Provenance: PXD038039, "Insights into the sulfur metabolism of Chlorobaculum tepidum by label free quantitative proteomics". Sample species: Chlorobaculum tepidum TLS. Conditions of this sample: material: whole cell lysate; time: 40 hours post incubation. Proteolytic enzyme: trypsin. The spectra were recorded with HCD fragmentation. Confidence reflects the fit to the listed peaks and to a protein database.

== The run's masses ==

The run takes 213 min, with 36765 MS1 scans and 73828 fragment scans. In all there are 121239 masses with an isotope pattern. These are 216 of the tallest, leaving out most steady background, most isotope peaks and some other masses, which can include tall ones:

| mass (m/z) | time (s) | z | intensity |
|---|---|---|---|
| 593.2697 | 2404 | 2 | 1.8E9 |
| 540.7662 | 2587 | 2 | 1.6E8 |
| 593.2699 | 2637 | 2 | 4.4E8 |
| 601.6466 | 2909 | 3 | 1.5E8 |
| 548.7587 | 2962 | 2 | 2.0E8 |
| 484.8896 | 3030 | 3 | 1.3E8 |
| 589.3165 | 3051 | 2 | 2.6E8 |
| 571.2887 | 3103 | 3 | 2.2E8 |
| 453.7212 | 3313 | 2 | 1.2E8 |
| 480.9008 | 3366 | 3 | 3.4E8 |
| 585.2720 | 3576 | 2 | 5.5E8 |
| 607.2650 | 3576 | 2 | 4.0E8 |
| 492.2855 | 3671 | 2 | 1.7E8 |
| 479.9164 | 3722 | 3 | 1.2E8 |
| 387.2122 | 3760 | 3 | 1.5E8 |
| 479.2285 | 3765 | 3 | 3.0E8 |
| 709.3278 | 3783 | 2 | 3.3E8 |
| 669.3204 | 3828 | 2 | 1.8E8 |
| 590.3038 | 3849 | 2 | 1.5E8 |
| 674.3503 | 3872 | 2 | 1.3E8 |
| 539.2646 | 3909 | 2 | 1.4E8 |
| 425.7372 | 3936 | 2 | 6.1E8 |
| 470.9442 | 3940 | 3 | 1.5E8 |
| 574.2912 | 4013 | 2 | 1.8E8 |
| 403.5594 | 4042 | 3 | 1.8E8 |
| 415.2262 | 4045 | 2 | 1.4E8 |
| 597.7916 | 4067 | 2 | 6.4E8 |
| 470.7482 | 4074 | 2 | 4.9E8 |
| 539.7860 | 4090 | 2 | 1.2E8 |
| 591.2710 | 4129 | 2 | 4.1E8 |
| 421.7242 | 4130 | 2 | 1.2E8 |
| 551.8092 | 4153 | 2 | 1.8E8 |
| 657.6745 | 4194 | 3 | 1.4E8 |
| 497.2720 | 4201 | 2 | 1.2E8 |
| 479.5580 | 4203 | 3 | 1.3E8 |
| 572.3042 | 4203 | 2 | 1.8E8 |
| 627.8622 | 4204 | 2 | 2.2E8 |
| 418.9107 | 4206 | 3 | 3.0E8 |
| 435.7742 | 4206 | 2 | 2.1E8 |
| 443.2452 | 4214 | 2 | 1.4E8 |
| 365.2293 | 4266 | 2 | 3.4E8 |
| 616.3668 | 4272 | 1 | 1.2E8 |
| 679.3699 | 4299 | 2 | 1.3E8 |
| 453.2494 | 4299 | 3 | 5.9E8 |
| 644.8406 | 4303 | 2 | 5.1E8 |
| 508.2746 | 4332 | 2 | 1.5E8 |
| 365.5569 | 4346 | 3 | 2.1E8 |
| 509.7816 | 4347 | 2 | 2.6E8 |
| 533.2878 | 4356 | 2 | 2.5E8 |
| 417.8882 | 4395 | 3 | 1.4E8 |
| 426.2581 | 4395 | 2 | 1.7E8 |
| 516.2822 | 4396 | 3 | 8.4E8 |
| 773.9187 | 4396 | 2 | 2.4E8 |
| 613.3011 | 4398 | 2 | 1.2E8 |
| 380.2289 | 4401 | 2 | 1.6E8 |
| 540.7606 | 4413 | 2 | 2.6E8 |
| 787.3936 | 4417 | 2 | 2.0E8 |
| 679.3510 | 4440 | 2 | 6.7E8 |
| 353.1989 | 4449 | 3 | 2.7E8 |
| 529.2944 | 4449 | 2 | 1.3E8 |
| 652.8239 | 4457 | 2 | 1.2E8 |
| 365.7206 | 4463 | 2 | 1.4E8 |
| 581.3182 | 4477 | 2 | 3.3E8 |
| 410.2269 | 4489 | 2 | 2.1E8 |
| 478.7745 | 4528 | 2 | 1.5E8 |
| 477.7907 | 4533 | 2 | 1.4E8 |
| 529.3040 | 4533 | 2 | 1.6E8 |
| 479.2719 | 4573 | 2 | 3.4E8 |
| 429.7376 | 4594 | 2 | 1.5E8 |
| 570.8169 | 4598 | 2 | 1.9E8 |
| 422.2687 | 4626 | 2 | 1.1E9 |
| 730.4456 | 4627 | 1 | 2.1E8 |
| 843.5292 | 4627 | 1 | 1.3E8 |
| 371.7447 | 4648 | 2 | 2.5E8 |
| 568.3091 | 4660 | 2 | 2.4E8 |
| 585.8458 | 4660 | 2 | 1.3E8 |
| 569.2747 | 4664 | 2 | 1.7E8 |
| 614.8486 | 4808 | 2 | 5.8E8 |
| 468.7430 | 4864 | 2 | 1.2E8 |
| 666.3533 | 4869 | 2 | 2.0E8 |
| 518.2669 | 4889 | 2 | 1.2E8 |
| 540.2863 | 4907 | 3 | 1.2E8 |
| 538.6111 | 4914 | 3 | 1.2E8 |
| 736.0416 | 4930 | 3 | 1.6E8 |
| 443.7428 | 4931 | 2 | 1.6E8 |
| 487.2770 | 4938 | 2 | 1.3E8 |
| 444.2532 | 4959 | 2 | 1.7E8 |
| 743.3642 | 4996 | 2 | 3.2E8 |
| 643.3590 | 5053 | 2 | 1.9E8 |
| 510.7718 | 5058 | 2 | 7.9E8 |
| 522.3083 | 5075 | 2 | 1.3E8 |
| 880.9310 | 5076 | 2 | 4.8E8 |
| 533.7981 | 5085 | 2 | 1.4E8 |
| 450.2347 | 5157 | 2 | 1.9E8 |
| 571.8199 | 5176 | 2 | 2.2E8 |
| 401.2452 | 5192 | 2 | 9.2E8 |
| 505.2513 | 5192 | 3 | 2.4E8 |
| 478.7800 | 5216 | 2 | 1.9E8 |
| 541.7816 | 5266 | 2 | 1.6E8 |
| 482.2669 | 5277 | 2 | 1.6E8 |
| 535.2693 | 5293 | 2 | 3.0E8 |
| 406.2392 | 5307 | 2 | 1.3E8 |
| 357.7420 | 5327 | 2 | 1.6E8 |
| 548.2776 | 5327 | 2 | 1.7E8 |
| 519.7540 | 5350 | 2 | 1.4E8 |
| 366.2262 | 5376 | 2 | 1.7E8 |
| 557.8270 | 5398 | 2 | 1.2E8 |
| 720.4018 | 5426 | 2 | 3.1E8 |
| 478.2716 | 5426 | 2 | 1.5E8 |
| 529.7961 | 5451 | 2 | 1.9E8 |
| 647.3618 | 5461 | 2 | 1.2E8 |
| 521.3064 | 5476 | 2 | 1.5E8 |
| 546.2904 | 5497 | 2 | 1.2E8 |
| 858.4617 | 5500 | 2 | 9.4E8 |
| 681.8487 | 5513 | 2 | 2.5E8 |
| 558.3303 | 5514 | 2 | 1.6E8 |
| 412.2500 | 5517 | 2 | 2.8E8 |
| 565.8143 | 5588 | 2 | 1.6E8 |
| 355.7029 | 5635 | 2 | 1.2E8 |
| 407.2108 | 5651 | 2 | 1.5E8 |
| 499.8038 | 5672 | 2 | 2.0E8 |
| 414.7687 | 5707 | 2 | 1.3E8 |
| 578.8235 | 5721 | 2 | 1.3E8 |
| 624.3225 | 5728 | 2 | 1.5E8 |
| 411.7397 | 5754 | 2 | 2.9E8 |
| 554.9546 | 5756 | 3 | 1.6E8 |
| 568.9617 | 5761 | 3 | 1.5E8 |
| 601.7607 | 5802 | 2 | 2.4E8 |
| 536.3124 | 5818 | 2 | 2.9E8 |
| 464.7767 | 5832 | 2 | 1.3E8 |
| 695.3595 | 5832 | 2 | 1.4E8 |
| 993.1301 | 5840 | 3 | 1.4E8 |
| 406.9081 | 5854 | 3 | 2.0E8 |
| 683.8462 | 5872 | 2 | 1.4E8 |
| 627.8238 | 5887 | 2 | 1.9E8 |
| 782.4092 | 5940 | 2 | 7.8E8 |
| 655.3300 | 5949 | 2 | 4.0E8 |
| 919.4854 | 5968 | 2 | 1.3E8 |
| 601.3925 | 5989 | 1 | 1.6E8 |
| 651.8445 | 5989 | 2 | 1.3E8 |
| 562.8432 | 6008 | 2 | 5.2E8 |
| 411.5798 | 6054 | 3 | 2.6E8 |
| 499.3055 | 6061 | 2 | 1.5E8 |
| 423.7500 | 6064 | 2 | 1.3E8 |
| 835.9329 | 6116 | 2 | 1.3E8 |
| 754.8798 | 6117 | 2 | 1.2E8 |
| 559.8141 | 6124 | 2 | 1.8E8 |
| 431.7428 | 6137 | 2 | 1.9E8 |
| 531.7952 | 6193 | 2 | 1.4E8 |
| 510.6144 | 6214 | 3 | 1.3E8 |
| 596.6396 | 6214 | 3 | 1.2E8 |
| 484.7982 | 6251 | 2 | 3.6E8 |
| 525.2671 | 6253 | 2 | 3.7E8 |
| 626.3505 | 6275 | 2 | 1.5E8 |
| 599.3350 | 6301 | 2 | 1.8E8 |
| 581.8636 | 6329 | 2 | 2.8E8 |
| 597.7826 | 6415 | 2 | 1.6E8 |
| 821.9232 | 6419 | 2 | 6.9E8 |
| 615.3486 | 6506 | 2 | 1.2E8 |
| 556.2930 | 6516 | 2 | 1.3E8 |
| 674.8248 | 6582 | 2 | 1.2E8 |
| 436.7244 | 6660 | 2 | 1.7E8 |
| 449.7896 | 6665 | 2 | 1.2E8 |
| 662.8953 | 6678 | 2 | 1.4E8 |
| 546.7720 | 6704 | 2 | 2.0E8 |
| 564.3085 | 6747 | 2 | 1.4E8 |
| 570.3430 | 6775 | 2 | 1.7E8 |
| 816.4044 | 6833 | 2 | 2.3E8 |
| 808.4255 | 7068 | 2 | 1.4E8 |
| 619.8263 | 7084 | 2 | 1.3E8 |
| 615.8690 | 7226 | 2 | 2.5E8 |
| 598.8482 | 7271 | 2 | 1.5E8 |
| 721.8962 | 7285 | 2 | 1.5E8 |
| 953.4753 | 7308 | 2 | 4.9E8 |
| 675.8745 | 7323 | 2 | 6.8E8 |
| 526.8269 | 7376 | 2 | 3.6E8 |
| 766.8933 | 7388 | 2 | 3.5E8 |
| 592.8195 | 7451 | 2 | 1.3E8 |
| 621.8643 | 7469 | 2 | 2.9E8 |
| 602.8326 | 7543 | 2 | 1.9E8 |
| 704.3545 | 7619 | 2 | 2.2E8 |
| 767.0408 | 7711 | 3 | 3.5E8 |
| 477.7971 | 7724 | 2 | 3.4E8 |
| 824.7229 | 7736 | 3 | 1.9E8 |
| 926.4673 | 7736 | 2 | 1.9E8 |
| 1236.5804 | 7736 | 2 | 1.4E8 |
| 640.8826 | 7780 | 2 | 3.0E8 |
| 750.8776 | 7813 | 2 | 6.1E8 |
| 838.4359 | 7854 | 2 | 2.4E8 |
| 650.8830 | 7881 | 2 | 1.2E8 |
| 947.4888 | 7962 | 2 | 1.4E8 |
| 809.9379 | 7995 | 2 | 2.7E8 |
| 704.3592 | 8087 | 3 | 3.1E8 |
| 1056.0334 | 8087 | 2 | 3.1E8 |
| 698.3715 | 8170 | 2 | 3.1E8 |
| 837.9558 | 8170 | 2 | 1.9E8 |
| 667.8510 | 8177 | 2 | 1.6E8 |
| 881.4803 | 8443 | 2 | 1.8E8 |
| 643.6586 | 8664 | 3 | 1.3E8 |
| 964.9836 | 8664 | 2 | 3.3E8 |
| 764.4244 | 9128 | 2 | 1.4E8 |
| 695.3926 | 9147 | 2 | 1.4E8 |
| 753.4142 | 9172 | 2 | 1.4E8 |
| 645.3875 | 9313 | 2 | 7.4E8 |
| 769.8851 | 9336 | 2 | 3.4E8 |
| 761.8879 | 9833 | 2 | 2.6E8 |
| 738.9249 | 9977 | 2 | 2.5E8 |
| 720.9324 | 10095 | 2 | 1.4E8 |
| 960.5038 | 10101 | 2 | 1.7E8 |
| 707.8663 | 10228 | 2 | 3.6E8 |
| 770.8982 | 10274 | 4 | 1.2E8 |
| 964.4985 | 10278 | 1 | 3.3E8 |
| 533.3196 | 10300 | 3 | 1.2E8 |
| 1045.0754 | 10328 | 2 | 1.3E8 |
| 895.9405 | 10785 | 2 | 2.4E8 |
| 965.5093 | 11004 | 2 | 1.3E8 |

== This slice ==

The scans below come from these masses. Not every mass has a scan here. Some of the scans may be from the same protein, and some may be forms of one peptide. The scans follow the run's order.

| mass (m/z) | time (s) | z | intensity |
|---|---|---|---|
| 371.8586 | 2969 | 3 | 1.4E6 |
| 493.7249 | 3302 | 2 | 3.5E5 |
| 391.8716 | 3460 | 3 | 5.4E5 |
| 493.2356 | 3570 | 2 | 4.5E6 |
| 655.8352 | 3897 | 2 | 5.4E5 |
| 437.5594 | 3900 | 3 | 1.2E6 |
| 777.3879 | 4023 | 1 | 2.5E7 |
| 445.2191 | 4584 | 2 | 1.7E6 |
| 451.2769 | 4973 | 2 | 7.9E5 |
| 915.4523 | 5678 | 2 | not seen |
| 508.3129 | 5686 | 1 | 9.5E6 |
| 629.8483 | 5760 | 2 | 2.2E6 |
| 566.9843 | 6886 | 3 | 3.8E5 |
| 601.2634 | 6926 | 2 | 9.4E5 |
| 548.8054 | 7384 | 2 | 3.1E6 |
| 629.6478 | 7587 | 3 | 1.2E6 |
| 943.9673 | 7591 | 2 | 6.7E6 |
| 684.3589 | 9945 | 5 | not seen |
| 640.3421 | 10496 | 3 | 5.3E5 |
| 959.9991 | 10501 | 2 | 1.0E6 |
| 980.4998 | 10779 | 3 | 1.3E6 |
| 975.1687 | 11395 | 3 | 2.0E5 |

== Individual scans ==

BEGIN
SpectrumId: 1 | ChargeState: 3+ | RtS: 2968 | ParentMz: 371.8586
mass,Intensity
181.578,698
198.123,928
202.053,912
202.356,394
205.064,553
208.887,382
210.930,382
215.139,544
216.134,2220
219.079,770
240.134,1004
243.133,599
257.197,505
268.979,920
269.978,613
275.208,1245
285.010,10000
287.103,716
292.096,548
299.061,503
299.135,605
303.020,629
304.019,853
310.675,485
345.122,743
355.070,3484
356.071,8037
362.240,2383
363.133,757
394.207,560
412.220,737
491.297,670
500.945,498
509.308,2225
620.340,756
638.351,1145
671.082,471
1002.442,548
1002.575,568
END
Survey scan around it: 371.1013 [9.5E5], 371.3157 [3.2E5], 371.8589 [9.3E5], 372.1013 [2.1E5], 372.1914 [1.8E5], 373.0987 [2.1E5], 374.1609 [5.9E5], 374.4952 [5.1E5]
Sequences that fit: {"AM[+15.9949]GSLEFSKK": "99%"}
Labelled peaks:
* 275.208 = y2
* 362.240 = y3
* 509.308 = y4
* 638.351 = y5
* 219.079 = b2
* 363.133 = b4
* 257.197 = y2-H2O
* 491.297 = y4-H2O
* 620.340 = y5-H2O
* 310.675 = y5-H2O++
* 299.135 = b4-CH4SO
* 345.122 = b4-H2O
* 412.220 = b5-CH4SO
* 292.096 = internal M[+15.9949]GS

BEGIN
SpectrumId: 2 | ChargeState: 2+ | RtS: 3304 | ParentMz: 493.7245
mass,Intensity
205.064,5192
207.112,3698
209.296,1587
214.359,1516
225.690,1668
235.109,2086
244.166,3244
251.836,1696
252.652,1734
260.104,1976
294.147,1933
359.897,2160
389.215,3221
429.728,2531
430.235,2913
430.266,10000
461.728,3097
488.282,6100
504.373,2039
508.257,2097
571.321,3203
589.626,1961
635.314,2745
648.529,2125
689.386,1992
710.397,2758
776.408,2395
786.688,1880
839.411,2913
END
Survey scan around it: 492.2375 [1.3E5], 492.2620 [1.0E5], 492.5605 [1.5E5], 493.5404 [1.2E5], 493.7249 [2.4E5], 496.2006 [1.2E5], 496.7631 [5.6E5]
Sequences that fit: {"M[+15.9949]GFM[+15.9949]VGNAK": "99%"}
Labelled peaks:
* 389.215 = y4
* 488.282 = y5
* 635.314 = y6
* 839.411 = y8
* 205.064 = b2
* 571.321 = y6-CH4SO
* 461.728 = precursor-CH4SO++

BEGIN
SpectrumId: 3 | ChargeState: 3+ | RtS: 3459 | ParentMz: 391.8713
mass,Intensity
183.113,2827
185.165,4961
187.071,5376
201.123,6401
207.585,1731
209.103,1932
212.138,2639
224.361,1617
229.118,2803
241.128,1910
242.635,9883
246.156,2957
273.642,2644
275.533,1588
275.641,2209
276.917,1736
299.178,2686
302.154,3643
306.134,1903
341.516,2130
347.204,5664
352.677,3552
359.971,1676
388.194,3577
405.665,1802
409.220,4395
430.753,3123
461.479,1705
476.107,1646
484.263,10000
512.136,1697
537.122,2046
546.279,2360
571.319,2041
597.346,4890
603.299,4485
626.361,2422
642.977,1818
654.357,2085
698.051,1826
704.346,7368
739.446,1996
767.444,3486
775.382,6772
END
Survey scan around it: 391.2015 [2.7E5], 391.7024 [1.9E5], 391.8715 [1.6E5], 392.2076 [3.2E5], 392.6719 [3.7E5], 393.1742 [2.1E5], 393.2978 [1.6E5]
Sequences that fit: {"ADLVATGHYAR": "99%"}
Labelled peaks:
* 246.156 = y2
* 409.220 = y3
* 546.279 = y4
* 273.642 = y4++
* 603.299 = y5
* 302.154 = y5++
* 704.346 = y6
* 352.677 = y6++
* 775.382 = y7
* 388.194 = y7++
* 187.071 = b2

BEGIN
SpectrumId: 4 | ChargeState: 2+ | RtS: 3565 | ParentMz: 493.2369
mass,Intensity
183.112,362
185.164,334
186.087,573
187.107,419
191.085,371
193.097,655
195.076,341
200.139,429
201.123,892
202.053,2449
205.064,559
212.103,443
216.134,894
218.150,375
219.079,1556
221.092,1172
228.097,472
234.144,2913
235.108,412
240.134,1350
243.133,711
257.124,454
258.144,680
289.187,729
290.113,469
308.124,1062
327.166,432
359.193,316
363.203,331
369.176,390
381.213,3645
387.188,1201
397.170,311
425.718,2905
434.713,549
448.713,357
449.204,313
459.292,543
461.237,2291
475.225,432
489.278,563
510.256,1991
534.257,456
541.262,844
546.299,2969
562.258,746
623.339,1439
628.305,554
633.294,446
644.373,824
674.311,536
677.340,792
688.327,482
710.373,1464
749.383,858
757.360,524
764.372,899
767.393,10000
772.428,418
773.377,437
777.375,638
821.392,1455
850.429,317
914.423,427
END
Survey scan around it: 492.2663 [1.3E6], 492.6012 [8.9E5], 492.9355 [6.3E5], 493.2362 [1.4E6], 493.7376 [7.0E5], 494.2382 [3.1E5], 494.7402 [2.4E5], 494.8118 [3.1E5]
Against scan 1, this peptide measures about 128.09 Da lighter. Shared peaks include that scan's b2. Moved by the same mass: that scan's y3 to 234.144 (y2 here), y4 to 381.213 (y3 here), y5 to 510.256 (y4 here).
Sequences that fit: {"AM[+15.9949]GSLEFSK": "99%"}
Labelled peaks:
* 234.144 = y2
* 381.213 = y3
* 510.256 = y4
* 623.339 = y5
* 710.373 = y6
* 767.393 = y7
* 914.423 = y8
* 219.079 = b2
* 216.134 = y2-H2O
* 363.203 = y3-H2O
* 749.383 = y7-H2O
* 850.429 = y8-CH4SO
* 448.713 = y8-H2O++
* 449.204 = y8-NH3++
* 212.103 = b3-CH4SO
* 541.262 = b6-CH4SO
* 688.327 = b7-CH4SO
* 191.085 = a2
* 461.237 = precursor-CH4SO++
* 183.112 = internal SL-H2O
* 201.123 = internal SL
* 205.064 = internal M[+15.9949]G
* 235.108 = internal FS
* 240.134 = internal GSL-H2O
* 243.133 = internal LE
* 258.144 = internal GSL
* 387.188 = internal GSLE

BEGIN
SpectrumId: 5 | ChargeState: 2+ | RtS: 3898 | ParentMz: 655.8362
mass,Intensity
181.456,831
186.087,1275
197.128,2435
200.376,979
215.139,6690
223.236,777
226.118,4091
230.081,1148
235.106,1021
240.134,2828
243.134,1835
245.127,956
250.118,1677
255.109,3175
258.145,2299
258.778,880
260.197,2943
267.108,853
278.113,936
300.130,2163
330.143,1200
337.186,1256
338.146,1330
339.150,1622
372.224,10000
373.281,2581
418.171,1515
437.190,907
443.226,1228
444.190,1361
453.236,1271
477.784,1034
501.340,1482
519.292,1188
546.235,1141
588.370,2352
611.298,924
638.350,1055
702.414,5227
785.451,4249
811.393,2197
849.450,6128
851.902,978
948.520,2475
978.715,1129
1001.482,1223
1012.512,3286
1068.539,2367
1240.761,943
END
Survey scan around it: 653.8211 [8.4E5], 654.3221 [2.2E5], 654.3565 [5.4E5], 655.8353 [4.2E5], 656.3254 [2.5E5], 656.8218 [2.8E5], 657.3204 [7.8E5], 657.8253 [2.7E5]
Sequences that fit: {"EIEKEYFPQK": "90%"}
Labelled peaks:
* 372.224 = y3
* 519.292 = y4
* 811.393 = y6
* 1068.539 = y8
* 243.134 = b2
* 258.145 = y2-NH3
* 611.298 = b5-H2O
* 215.139 = a2
Looks chimeric with: AGGNYM[+15.9949]NSQLIK [z=2] - b3 186.087, y2 260.197, b4 300.130, y3 373.281, y4 501.340, y5 588.370, y6 702.414, y7 849.450, y8 1012.512

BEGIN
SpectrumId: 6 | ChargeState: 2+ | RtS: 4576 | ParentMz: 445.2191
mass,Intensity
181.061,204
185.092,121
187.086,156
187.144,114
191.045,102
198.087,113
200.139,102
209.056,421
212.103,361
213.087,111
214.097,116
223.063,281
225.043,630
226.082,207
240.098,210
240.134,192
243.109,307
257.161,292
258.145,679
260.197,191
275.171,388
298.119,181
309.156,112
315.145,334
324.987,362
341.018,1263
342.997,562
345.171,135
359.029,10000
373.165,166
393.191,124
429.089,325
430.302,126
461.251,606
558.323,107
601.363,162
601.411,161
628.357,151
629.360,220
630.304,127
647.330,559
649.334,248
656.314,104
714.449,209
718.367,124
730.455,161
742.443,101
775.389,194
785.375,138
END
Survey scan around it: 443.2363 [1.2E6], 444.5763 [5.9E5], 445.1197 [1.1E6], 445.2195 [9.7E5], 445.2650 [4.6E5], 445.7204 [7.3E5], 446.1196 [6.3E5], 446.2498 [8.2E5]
Sequences that fit: {"NGAWWQK": "90%"}
Labelled peaks:
* 275.171 = y2
* 461.251 = y3
* 647.330 = y4
* 718.367 = y5
* 775.389 = y6
* 243.109 = b3
* 257.161 = y2-H2O
* 258.145 = y2-NH3
* 630.304 = y4-NH3
* 226.082 = b3-NH3

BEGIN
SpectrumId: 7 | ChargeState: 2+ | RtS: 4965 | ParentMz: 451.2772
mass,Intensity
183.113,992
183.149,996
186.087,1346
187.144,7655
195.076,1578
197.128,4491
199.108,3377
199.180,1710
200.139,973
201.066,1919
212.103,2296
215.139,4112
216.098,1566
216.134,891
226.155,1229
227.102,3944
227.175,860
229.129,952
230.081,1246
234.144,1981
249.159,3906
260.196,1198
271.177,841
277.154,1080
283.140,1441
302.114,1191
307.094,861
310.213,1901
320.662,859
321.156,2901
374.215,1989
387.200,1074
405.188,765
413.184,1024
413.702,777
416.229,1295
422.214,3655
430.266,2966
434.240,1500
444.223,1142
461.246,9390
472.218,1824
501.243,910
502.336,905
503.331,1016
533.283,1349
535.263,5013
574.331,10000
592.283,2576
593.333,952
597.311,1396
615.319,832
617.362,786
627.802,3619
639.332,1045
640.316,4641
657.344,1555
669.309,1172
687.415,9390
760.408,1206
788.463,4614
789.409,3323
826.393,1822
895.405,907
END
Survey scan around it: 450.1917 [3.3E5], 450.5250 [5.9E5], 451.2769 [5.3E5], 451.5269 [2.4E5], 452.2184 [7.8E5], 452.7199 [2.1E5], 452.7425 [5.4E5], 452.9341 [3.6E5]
Sequences that fit: {"ITILSGAAR": "99%"}
Labelled peaks:
* 374.215 = y4
* 461.246 = y5
* 574.331 = y6
* 687.415 = y7
* 788.463 = y8
* 215.139 = b2
* 229.129 = y2-NH3
* 444.223 = y5-NH3
* 197.128 = b2-H2O
* 310.213 = b3-H2O
* 187.144 = a2
* 216.098 = internal SGA

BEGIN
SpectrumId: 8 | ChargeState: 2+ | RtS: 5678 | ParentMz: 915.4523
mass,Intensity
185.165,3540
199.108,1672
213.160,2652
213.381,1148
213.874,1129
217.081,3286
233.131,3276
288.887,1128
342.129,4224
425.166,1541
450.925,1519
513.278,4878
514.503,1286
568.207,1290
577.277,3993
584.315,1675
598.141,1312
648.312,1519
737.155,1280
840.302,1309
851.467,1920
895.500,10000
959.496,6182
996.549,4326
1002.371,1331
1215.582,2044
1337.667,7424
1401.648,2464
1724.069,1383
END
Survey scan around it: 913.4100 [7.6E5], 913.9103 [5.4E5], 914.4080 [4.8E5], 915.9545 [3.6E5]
Sequences that fit: {"VLDTPEDTPTLAPSAM[+15.9949]R": "90%"}
Labelled peaks:
* 577.277 = y5
* 648.312 = y6
* 959.496 = y9
* 1401.648 = y13
* 213.160 = b2
* 513.278 = y5-CH4SO
* 584.315 = y6-CH4SO
* 895.500 = y9-CH4SO
* 996.549 = y10-CH4SO
* 1337.667 = y13-CH4SO
* 185.165 = a2
* 342.129 = internal PED

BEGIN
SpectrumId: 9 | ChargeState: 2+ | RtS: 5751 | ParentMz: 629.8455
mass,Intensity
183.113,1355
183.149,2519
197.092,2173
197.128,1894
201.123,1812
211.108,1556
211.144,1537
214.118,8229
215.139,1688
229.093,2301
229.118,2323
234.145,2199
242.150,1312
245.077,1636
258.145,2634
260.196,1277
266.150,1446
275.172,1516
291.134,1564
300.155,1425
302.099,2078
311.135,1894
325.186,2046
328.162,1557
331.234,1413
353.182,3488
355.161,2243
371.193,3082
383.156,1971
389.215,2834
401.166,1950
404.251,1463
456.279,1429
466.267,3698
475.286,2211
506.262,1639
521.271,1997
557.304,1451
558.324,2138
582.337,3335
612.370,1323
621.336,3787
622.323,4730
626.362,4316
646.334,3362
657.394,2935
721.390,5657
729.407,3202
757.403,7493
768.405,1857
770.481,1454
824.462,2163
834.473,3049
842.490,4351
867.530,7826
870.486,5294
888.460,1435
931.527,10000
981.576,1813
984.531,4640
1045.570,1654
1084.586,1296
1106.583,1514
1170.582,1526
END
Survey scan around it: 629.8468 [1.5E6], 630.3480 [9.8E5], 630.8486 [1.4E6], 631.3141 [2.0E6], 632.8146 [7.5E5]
Sequences that fit: {"VNNPLVM[+15.9949]AGLSK": "99%"}
Labelled peaks:
* 234.145 = y2
* 404.251 = y4
* 475.286 = y5
* 622.323 = y6
* 721.390 = y7
* 834.473 = y8
* 931.527 = y9
* 466.267 = y9++
* 1045.570 = y10
* 214.118 = b2
* 328.162 = b3
* 558.324 = y6-CH4SO
* 657.394 = y7-CH4SO
* 770.481 = y8-CH4SO
* 867.530 = y9-CH4SO
* 981.576 = y10-CH4SO
* 197.092 = b2-NH3
* 311.135 = b3-NH3
* 521.271 = b5-NH3
* 621.336 = precursor-NH3++
* 242.150 = internal AGL
* 258.145 = internal GLS
* 325.186 = internal NPL

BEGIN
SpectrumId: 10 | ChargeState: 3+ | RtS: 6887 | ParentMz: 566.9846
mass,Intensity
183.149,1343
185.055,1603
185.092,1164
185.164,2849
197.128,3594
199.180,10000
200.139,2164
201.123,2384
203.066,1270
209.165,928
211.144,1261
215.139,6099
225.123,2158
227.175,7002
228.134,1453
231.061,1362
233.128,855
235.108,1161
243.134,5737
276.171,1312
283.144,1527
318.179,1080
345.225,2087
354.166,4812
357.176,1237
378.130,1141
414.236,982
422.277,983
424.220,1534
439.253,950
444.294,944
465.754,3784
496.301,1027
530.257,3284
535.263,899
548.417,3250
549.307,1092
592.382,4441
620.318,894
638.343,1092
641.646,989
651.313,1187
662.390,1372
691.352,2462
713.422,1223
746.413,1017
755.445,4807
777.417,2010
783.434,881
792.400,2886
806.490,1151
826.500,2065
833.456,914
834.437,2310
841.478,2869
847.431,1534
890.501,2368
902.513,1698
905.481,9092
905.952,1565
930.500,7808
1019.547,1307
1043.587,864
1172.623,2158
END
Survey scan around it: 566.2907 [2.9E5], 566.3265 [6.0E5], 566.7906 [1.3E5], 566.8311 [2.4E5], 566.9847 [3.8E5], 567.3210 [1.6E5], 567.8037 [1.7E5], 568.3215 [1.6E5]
Sequences that fit: {"ISVNIELPSNESLKR": "99%"}
Labelled peaks:
* 746.413 = y6
* 833.456 = y7
* 930.500 = y8
* 465.754 = y8++
* 1043.587 = y9
* 1172.623 = y10
* 201.123 = b2
* 414.236 = b4
* 200.139 = y3-NH3++
* 638.343 = b6-H2O
Looks chimeric with: LLAGDIGM[+15.9949]VVK [z=2] - b2 227.175, y5 549.307, y6 662.390, y7 777.417, y8 834.437, y9 905.481

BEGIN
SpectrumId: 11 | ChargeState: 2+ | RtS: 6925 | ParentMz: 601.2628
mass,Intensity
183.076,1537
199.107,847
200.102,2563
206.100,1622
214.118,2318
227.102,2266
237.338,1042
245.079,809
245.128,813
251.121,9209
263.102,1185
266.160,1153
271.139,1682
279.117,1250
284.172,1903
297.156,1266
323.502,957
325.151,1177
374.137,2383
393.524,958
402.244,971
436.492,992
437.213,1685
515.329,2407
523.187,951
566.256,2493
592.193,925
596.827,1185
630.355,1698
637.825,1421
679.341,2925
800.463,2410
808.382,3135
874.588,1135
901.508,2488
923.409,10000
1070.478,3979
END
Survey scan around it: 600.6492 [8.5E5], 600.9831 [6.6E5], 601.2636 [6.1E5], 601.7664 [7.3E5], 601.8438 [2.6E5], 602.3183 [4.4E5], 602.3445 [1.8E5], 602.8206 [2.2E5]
Sequences that fit: {"MFDEIEFDR": "99%"}
Labelled peaks:
* 437.213 = y3
* 566.256 = y4
* 679.341 = y5
* 808.382 = y6
* 923.409 = y7
* 1070.478 = y8
* 279.117 = b2
* 523.187 = b4
* 251.121 = a2
* 245.079 = internal DE
* 263.102 = internal FD

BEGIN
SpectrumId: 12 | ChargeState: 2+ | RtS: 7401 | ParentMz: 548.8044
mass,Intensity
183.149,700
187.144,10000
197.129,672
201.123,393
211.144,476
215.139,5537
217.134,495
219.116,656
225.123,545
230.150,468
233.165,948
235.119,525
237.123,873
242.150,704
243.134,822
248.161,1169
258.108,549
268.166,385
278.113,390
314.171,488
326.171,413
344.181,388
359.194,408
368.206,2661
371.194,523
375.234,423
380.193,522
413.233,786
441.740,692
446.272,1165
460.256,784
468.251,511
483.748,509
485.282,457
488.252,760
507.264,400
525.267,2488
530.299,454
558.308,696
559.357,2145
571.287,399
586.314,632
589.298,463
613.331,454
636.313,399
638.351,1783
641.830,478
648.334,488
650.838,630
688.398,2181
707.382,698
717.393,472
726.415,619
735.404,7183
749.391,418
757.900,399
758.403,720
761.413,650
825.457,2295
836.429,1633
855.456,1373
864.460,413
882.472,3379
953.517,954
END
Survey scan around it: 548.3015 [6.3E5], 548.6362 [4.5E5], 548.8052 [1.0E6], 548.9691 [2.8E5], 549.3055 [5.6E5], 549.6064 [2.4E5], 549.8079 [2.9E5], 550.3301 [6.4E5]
Sequences that fit: {"TLFPLGGYTK": "99%"}
Labelled peaks:
* 248.161 = y2
* 468.251 = y4
* 525.267 = y5
* 638.351 = y6
* 735.404 = y7
* 368.206 = y7++
* 882.472 = y8
* 441.740 = y8++
* 215.139 = b2
* 230.150 = y2-H2O
* 717.393 = y7-H2O
* 864.460 = y8-H2O
* 197.129 = b2-H2O
* 187.144 = a2
* 183.149 = internal PL-CO
* 211.144 = internal PL
* 268.166 = internal PLG
* 278.113 = internal GGY
* 488.252 = internal PLGGY
* 589.298 = internal PLGGYT
Looks chimeric with: KTIEAFQHELASIR [z=3] - y3 375.234, y4 446.272, y5 559.357, y6 688.398, y7 825.457, y8 953.517

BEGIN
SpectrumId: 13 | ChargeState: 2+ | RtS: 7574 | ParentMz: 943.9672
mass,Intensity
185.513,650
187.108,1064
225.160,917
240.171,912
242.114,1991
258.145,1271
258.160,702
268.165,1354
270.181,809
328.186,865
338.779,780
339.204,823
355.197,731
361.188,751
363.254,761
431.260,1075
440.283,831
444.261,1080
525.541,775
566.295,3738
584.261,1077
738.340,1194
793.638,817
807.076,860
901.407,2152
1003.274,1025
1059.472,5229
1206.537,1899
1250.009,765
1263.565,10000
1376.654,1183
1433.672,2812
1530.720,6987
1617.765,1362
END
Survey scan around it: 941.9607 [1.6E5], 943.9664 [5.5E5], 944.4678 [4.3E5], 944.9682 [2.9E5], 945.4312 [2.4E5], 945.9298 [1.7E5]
Sequences that fit: {"VAVSPGIGFGTYGDEYVR": "99%"}
Labelled peaks:
* 566.295 = y4
* 738.340 = y6
* 901.407 = y7
* 1059.472 = y9
* 1206.537 = y10
* 1263.565 = y11
* 1376.654 = y12
* 1433.672 = y13
* 1530.720 = y14
* 1617.765 = y15
* 270.181 = b3
* 339.204 = b4-H2O
* 187.108 = internal VS
* 242.114 = internal SPG
* 258.145 = internal AVS
* 268.165 = internal PGI
* 355.197 = internal AVSP

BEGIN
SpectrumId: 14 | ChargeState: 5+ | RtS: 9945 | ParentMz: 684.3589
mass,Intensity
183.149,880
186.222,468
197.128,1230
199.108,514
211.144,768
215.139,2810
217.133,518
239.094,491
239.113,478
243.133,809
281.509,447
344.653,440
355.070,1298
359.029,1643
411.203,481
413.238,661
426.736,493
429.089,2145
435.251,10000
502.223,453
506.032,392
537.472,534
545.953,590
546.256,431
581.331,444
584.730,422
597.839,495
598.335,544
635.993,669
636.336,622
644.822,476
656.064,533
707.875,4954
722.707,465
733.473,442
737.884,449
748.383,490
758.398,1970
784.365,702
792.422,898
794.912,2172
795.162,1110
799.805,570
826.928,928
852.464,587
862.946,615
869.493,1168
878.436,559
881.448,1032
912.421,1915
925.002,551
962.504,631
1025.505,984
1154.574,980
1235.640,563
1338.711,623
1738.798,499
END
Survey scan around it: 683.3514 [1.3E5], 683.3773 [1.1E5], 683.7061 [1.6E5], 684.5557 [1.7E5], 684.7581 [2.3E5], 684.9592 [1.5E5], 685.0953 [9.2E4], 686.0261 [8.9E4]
Sequences that fit: {"ELWDETRIPLLEQAAHTPSFVDPTGRPVSR": "60%"}
Labelled peaks:
* 869.493 = y8
* 435.251 = y8++
* 707.875 = y13++
* 758.398 = y14++
* 826.928 = y15++
* 792.422 = y22+++
* 243.133 = b2
* 852.464 = y8-NH3
* 426.736 = y8-NH3++
* 411.203 = b3-H2O
* 912.421 = b7-H2O
* 1025.505 = b8-H2O
* 1235.640 = b10-H2O
* 215.139 = a2
* 183.149 = internal IP-CO
* 197.128 = internal PV
* 199.108 = internal TP
* 211.144 = internal IP
* 239.113 = internal HT
* 502.223 = internal DETR
* 546.256 = internal PSFVD
* 581.331 = internal PLLEQ

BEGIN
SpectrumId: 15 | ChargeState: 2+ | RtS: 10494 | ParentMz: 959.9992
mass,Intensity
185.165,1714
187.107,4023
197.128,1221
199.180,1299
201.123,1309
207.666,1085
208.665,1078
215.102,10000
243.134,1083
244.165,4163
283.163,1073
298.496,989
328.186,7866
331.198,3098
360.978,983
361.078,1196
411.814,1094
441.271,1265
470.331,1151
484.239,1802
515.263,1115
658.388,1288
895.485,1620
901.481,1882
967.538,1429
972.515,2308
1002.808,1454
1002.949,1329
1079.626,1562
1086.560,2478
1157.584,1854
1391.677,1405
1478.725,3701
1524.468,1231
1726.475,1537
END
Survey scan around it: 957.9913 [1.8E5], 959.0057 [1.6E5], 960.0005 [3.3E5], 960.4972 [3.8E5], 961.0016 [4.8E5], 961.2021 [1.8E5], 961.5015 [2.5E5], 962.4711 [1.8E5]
Sequences that fit: {"DVLISSFANAGWDIVSPK": "99%"}
Labelled peaks:
* 244.165 = y2
* 331.198 = y3
* 901.481 = y8
* 972.515 = y9
* 1086.560 = y10
* 1157.584 = y11
* 1478.725 = y14
* 215.102 = b2
* 328.186 = b3
* 441.271 = b4
* 187.107 = a2
* 201.123 = internal IS

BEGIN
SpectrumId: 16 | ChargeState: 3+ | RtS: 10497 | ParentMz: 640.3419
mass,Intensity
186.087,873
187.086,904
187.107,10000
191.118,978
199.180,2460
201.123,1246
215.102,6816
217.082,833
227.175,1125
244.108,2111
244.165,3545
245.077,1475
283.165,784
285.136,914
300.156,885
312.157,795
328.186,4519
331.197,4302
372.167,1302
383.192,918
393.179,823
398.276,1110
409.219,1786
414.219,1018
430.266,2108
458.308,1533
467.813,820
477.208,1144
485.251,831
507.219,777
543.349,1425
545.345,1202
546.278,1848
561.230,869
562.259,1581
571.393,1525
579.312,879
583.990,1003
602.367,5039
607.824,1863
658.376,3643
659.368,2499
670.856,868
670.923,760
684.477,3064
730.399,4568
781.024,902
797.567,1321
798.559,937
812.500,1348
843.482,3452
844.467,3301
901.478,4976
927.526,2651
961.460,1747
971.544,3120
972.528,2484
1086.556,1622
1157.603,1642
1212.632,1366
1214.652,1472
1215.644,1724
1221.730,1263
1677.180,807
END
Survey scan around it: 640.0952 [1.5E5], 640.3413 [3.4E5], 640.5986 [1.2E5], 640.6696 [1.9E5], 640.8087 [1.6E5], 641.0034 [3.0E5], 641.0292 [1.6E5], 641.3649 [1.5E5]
The same neutral mass as scan 15, in a different charge state and at about the same time. The peaks in common include scan 15's b2, b3, y2, y3, y8, y10 and y11.
Sequences that fit: {"DVLISSFANAGWDIVSPK": "90%"}
Labelled peaks:
* 244.165 = y2
* 331.197 = y3
* 430.266 = y4
* 543.349 = y5
* 658.376 = y6
* 901.478 = y8
* 1086.556 = y10
* 1157.603 = y11
* 215.102 = b2
* 328.186 = b3
* 414.219 = y7-NH3++
* 187.107 = a2
* 186.087 = internal AN
* 199.180 = internal LI-CO
* 201.123 = internal IS
* 227.175 = internal LI
* 244.108 = internal GW
* 393.179 = internal SSFA

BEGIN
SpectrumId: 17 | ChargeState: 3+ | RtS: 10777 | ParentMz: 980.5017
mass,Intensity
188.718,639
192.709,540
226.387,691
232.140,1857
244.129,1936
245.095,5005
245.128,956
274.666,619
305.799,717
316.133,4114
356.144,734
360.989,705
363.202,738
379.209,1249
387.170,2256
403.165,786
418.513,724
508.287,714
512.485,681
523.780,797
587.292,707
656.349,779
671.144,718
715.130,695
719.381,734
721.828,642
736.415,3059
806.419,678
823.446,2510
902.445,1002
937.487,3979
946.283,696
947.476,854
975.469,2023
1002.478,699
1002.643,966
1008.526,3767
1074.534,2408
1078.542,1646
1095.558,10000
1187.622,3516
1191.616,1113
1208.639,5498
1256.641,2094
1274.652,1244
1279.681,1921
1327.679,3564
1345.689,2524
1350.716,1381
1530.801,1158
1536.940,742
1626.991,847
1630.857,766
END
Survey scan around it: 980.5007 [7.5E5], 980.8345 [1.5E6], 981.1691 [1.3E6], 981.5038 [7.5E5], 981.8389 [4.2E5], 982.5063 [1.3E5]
Sequences that fit: {"TAAFYNVAHVLSAPM[+15.9949]AALSANSPFLFGR": "99%"}
Labelled peaks:
* 232.140 = y2
* 379.209 = y3
* 736.415 = y6
* 823.446 = y7
* 937.487 = y8
* 1008.526 = y9
* 1095.558 = y10
* 1208.639 = y11
* 1279.681 = y12
* 1350.716 = y13
* 244.129 = b3
* 975.469 = b9
* 1074.534 = b10
* 1187.622 = b11
* 1274.652 = b12
* 1345.689 = b13
* 719.381 = y6-NH3
* 806.419 = y7-NH3
* 1191.616 = y11-NH3
* 1530.801 = y15-CH4SO
* 1256.641 = b12-H2O
* 1327.679 = b13-H2O
* 947.476 = a9
* 245.095 = internal PM[+15.9949]
* 245.128 = internal PF
* 316.133 = internal APM[+15.9949]
* 387.170 = internal APM[+15.9949]A
* 403.165 = internal SAPM[+15.9949]

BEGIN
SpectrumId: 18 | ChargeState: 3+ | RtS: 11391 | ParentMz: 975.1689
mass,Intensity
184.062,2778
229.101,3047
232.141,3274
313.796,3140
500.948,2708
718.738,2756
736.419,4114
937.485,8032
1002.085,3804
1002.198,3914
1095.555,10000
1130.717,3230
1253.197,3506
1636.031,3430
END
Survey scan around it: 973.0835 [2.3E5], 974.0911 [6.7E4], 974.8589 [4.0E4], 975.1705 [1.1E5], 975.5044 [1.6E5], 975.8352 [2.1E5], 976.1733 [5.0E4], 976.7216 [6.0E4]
Against scan 17, this peptide measures about 16.00 Da lighter. Shared peaks include that scan's y2, y6, y8 and y10.
Sequences that fit: {"TAAFYNVAHVLSAPMAALSANSPFLFGR": "60%"}
Labelled peaks:
* 232.141 = y2
* 736.419 = y6
* 937.485 = y8
* 1095.555 = y10
* 229.101 = internal PM

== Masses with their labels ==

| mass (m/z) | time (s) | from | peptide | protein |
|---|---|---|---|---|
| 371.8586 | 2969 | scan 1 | AM[+15.9949]GSLEFSKK | aspC-1 |
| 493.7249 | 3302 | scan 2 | M[+15.9949]GFM[+15.9949]VGNAK | aspC-1 |
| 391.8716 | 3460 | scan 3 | ADLVATGHYAR | mnmA |
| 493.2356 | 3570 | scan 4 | AM[+15.9949]GSLEFSK | aspC-1 |
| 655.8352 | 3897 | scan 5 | EIEKEYFPQK | CT2212 |
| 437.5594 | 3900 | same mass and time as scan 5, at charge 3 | EIEKEYFPQK | CT2212 |
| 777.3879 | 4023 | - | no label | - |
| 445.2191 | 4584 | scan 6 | NGAWWQK | Glutamate--cysteine ligase (Q8KBB3) |
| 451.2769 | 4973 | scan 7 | ITILSGAAR | Elp3/MiaA/NifB-like radical SAM core domain-containing protein (Q8KFY9) |
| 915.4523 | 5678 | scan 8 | VLDTPEDTPTLAPSAM[+15.9949]R | mnmA |
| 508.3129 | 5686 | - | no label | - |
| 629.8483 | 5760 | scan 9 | VNNPLVM[+15.9949]AGLSK | Glutamate--cysteine ligase (Q8KBB3) |
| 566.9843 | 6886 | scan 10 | ISVNIELPSNESLKR | Elp3/MiaA/NifB-like radical SAM core domain-containing protein (Q8KFY9) |
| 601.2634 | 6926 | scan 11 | MFDEIEFDR | aspC-1 |
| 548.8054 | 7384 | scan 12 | TLFPLGGYTK | mnmA |
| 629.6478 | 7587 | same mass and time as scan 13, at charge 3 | VAVSPGIGFGTYGDEYVR | aspC-1 |
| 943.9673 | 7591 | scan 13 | VAVSPGIGFGTYGDEYVR | aspC-1 |
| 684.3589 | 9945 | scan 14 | ELWDETRIPLLEQAAHTPSFVDPTGRPVSR (uncertain) | Glutamate--cysteine ligase (Q8KBB3), if the peptide is right |
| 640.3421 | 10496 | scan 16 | DVLISSFANAGWDIVSPK | aspC-1 |
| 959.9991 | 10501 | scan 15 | DVLISSFANAGWDIVSPK | aspC-1 |
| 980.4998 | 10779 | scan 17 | TAAFYNVAHVLSAPM[+15.9949]AALSANSPFLFGR | Glutamate--cysteine ligase (Q8KBB3) |
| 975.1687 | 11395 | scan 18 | TAAFYNVAHVLSAPMAALSANSPFLFGR (uncertain) | Glutamate--cysteine ligase (Q8KBB3), if the peptide is right |

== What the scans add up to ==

- Scans 1, 2, 4, 11, 13, 15 and 16: 6 peptides of Aspartate aminotransferase (aspC-1, Q8KD15). These scans cover residues 1-9, 257-265, 312-329, 344-353 and 360-377 of its 404 residues.
- Scans 3, 8 and 12: 3 peptides of tRNA-specific 2-thiouridylase MnmA (mnmA, Q8KBD3). These scans cover residues 38-54, 116-126 and 161-170 of its 366 residues.
- Scans 6, 9 and 17: 3 peptides of Glutamate--cysteine ligase (CT1876, Q8KBB3). These scans cover residues 79-90, 211-238 and 447-453 of its 485 residues. Scans 14 and 18 may belong here too.
- Scans 7 and 10: 2 peptides of Elp3/MiaA/NifB-like radical SAM core domain-containing protein (CT0181, Q8KFY9). These scans cover residues 53-61 and 208-222 of its 463 residues.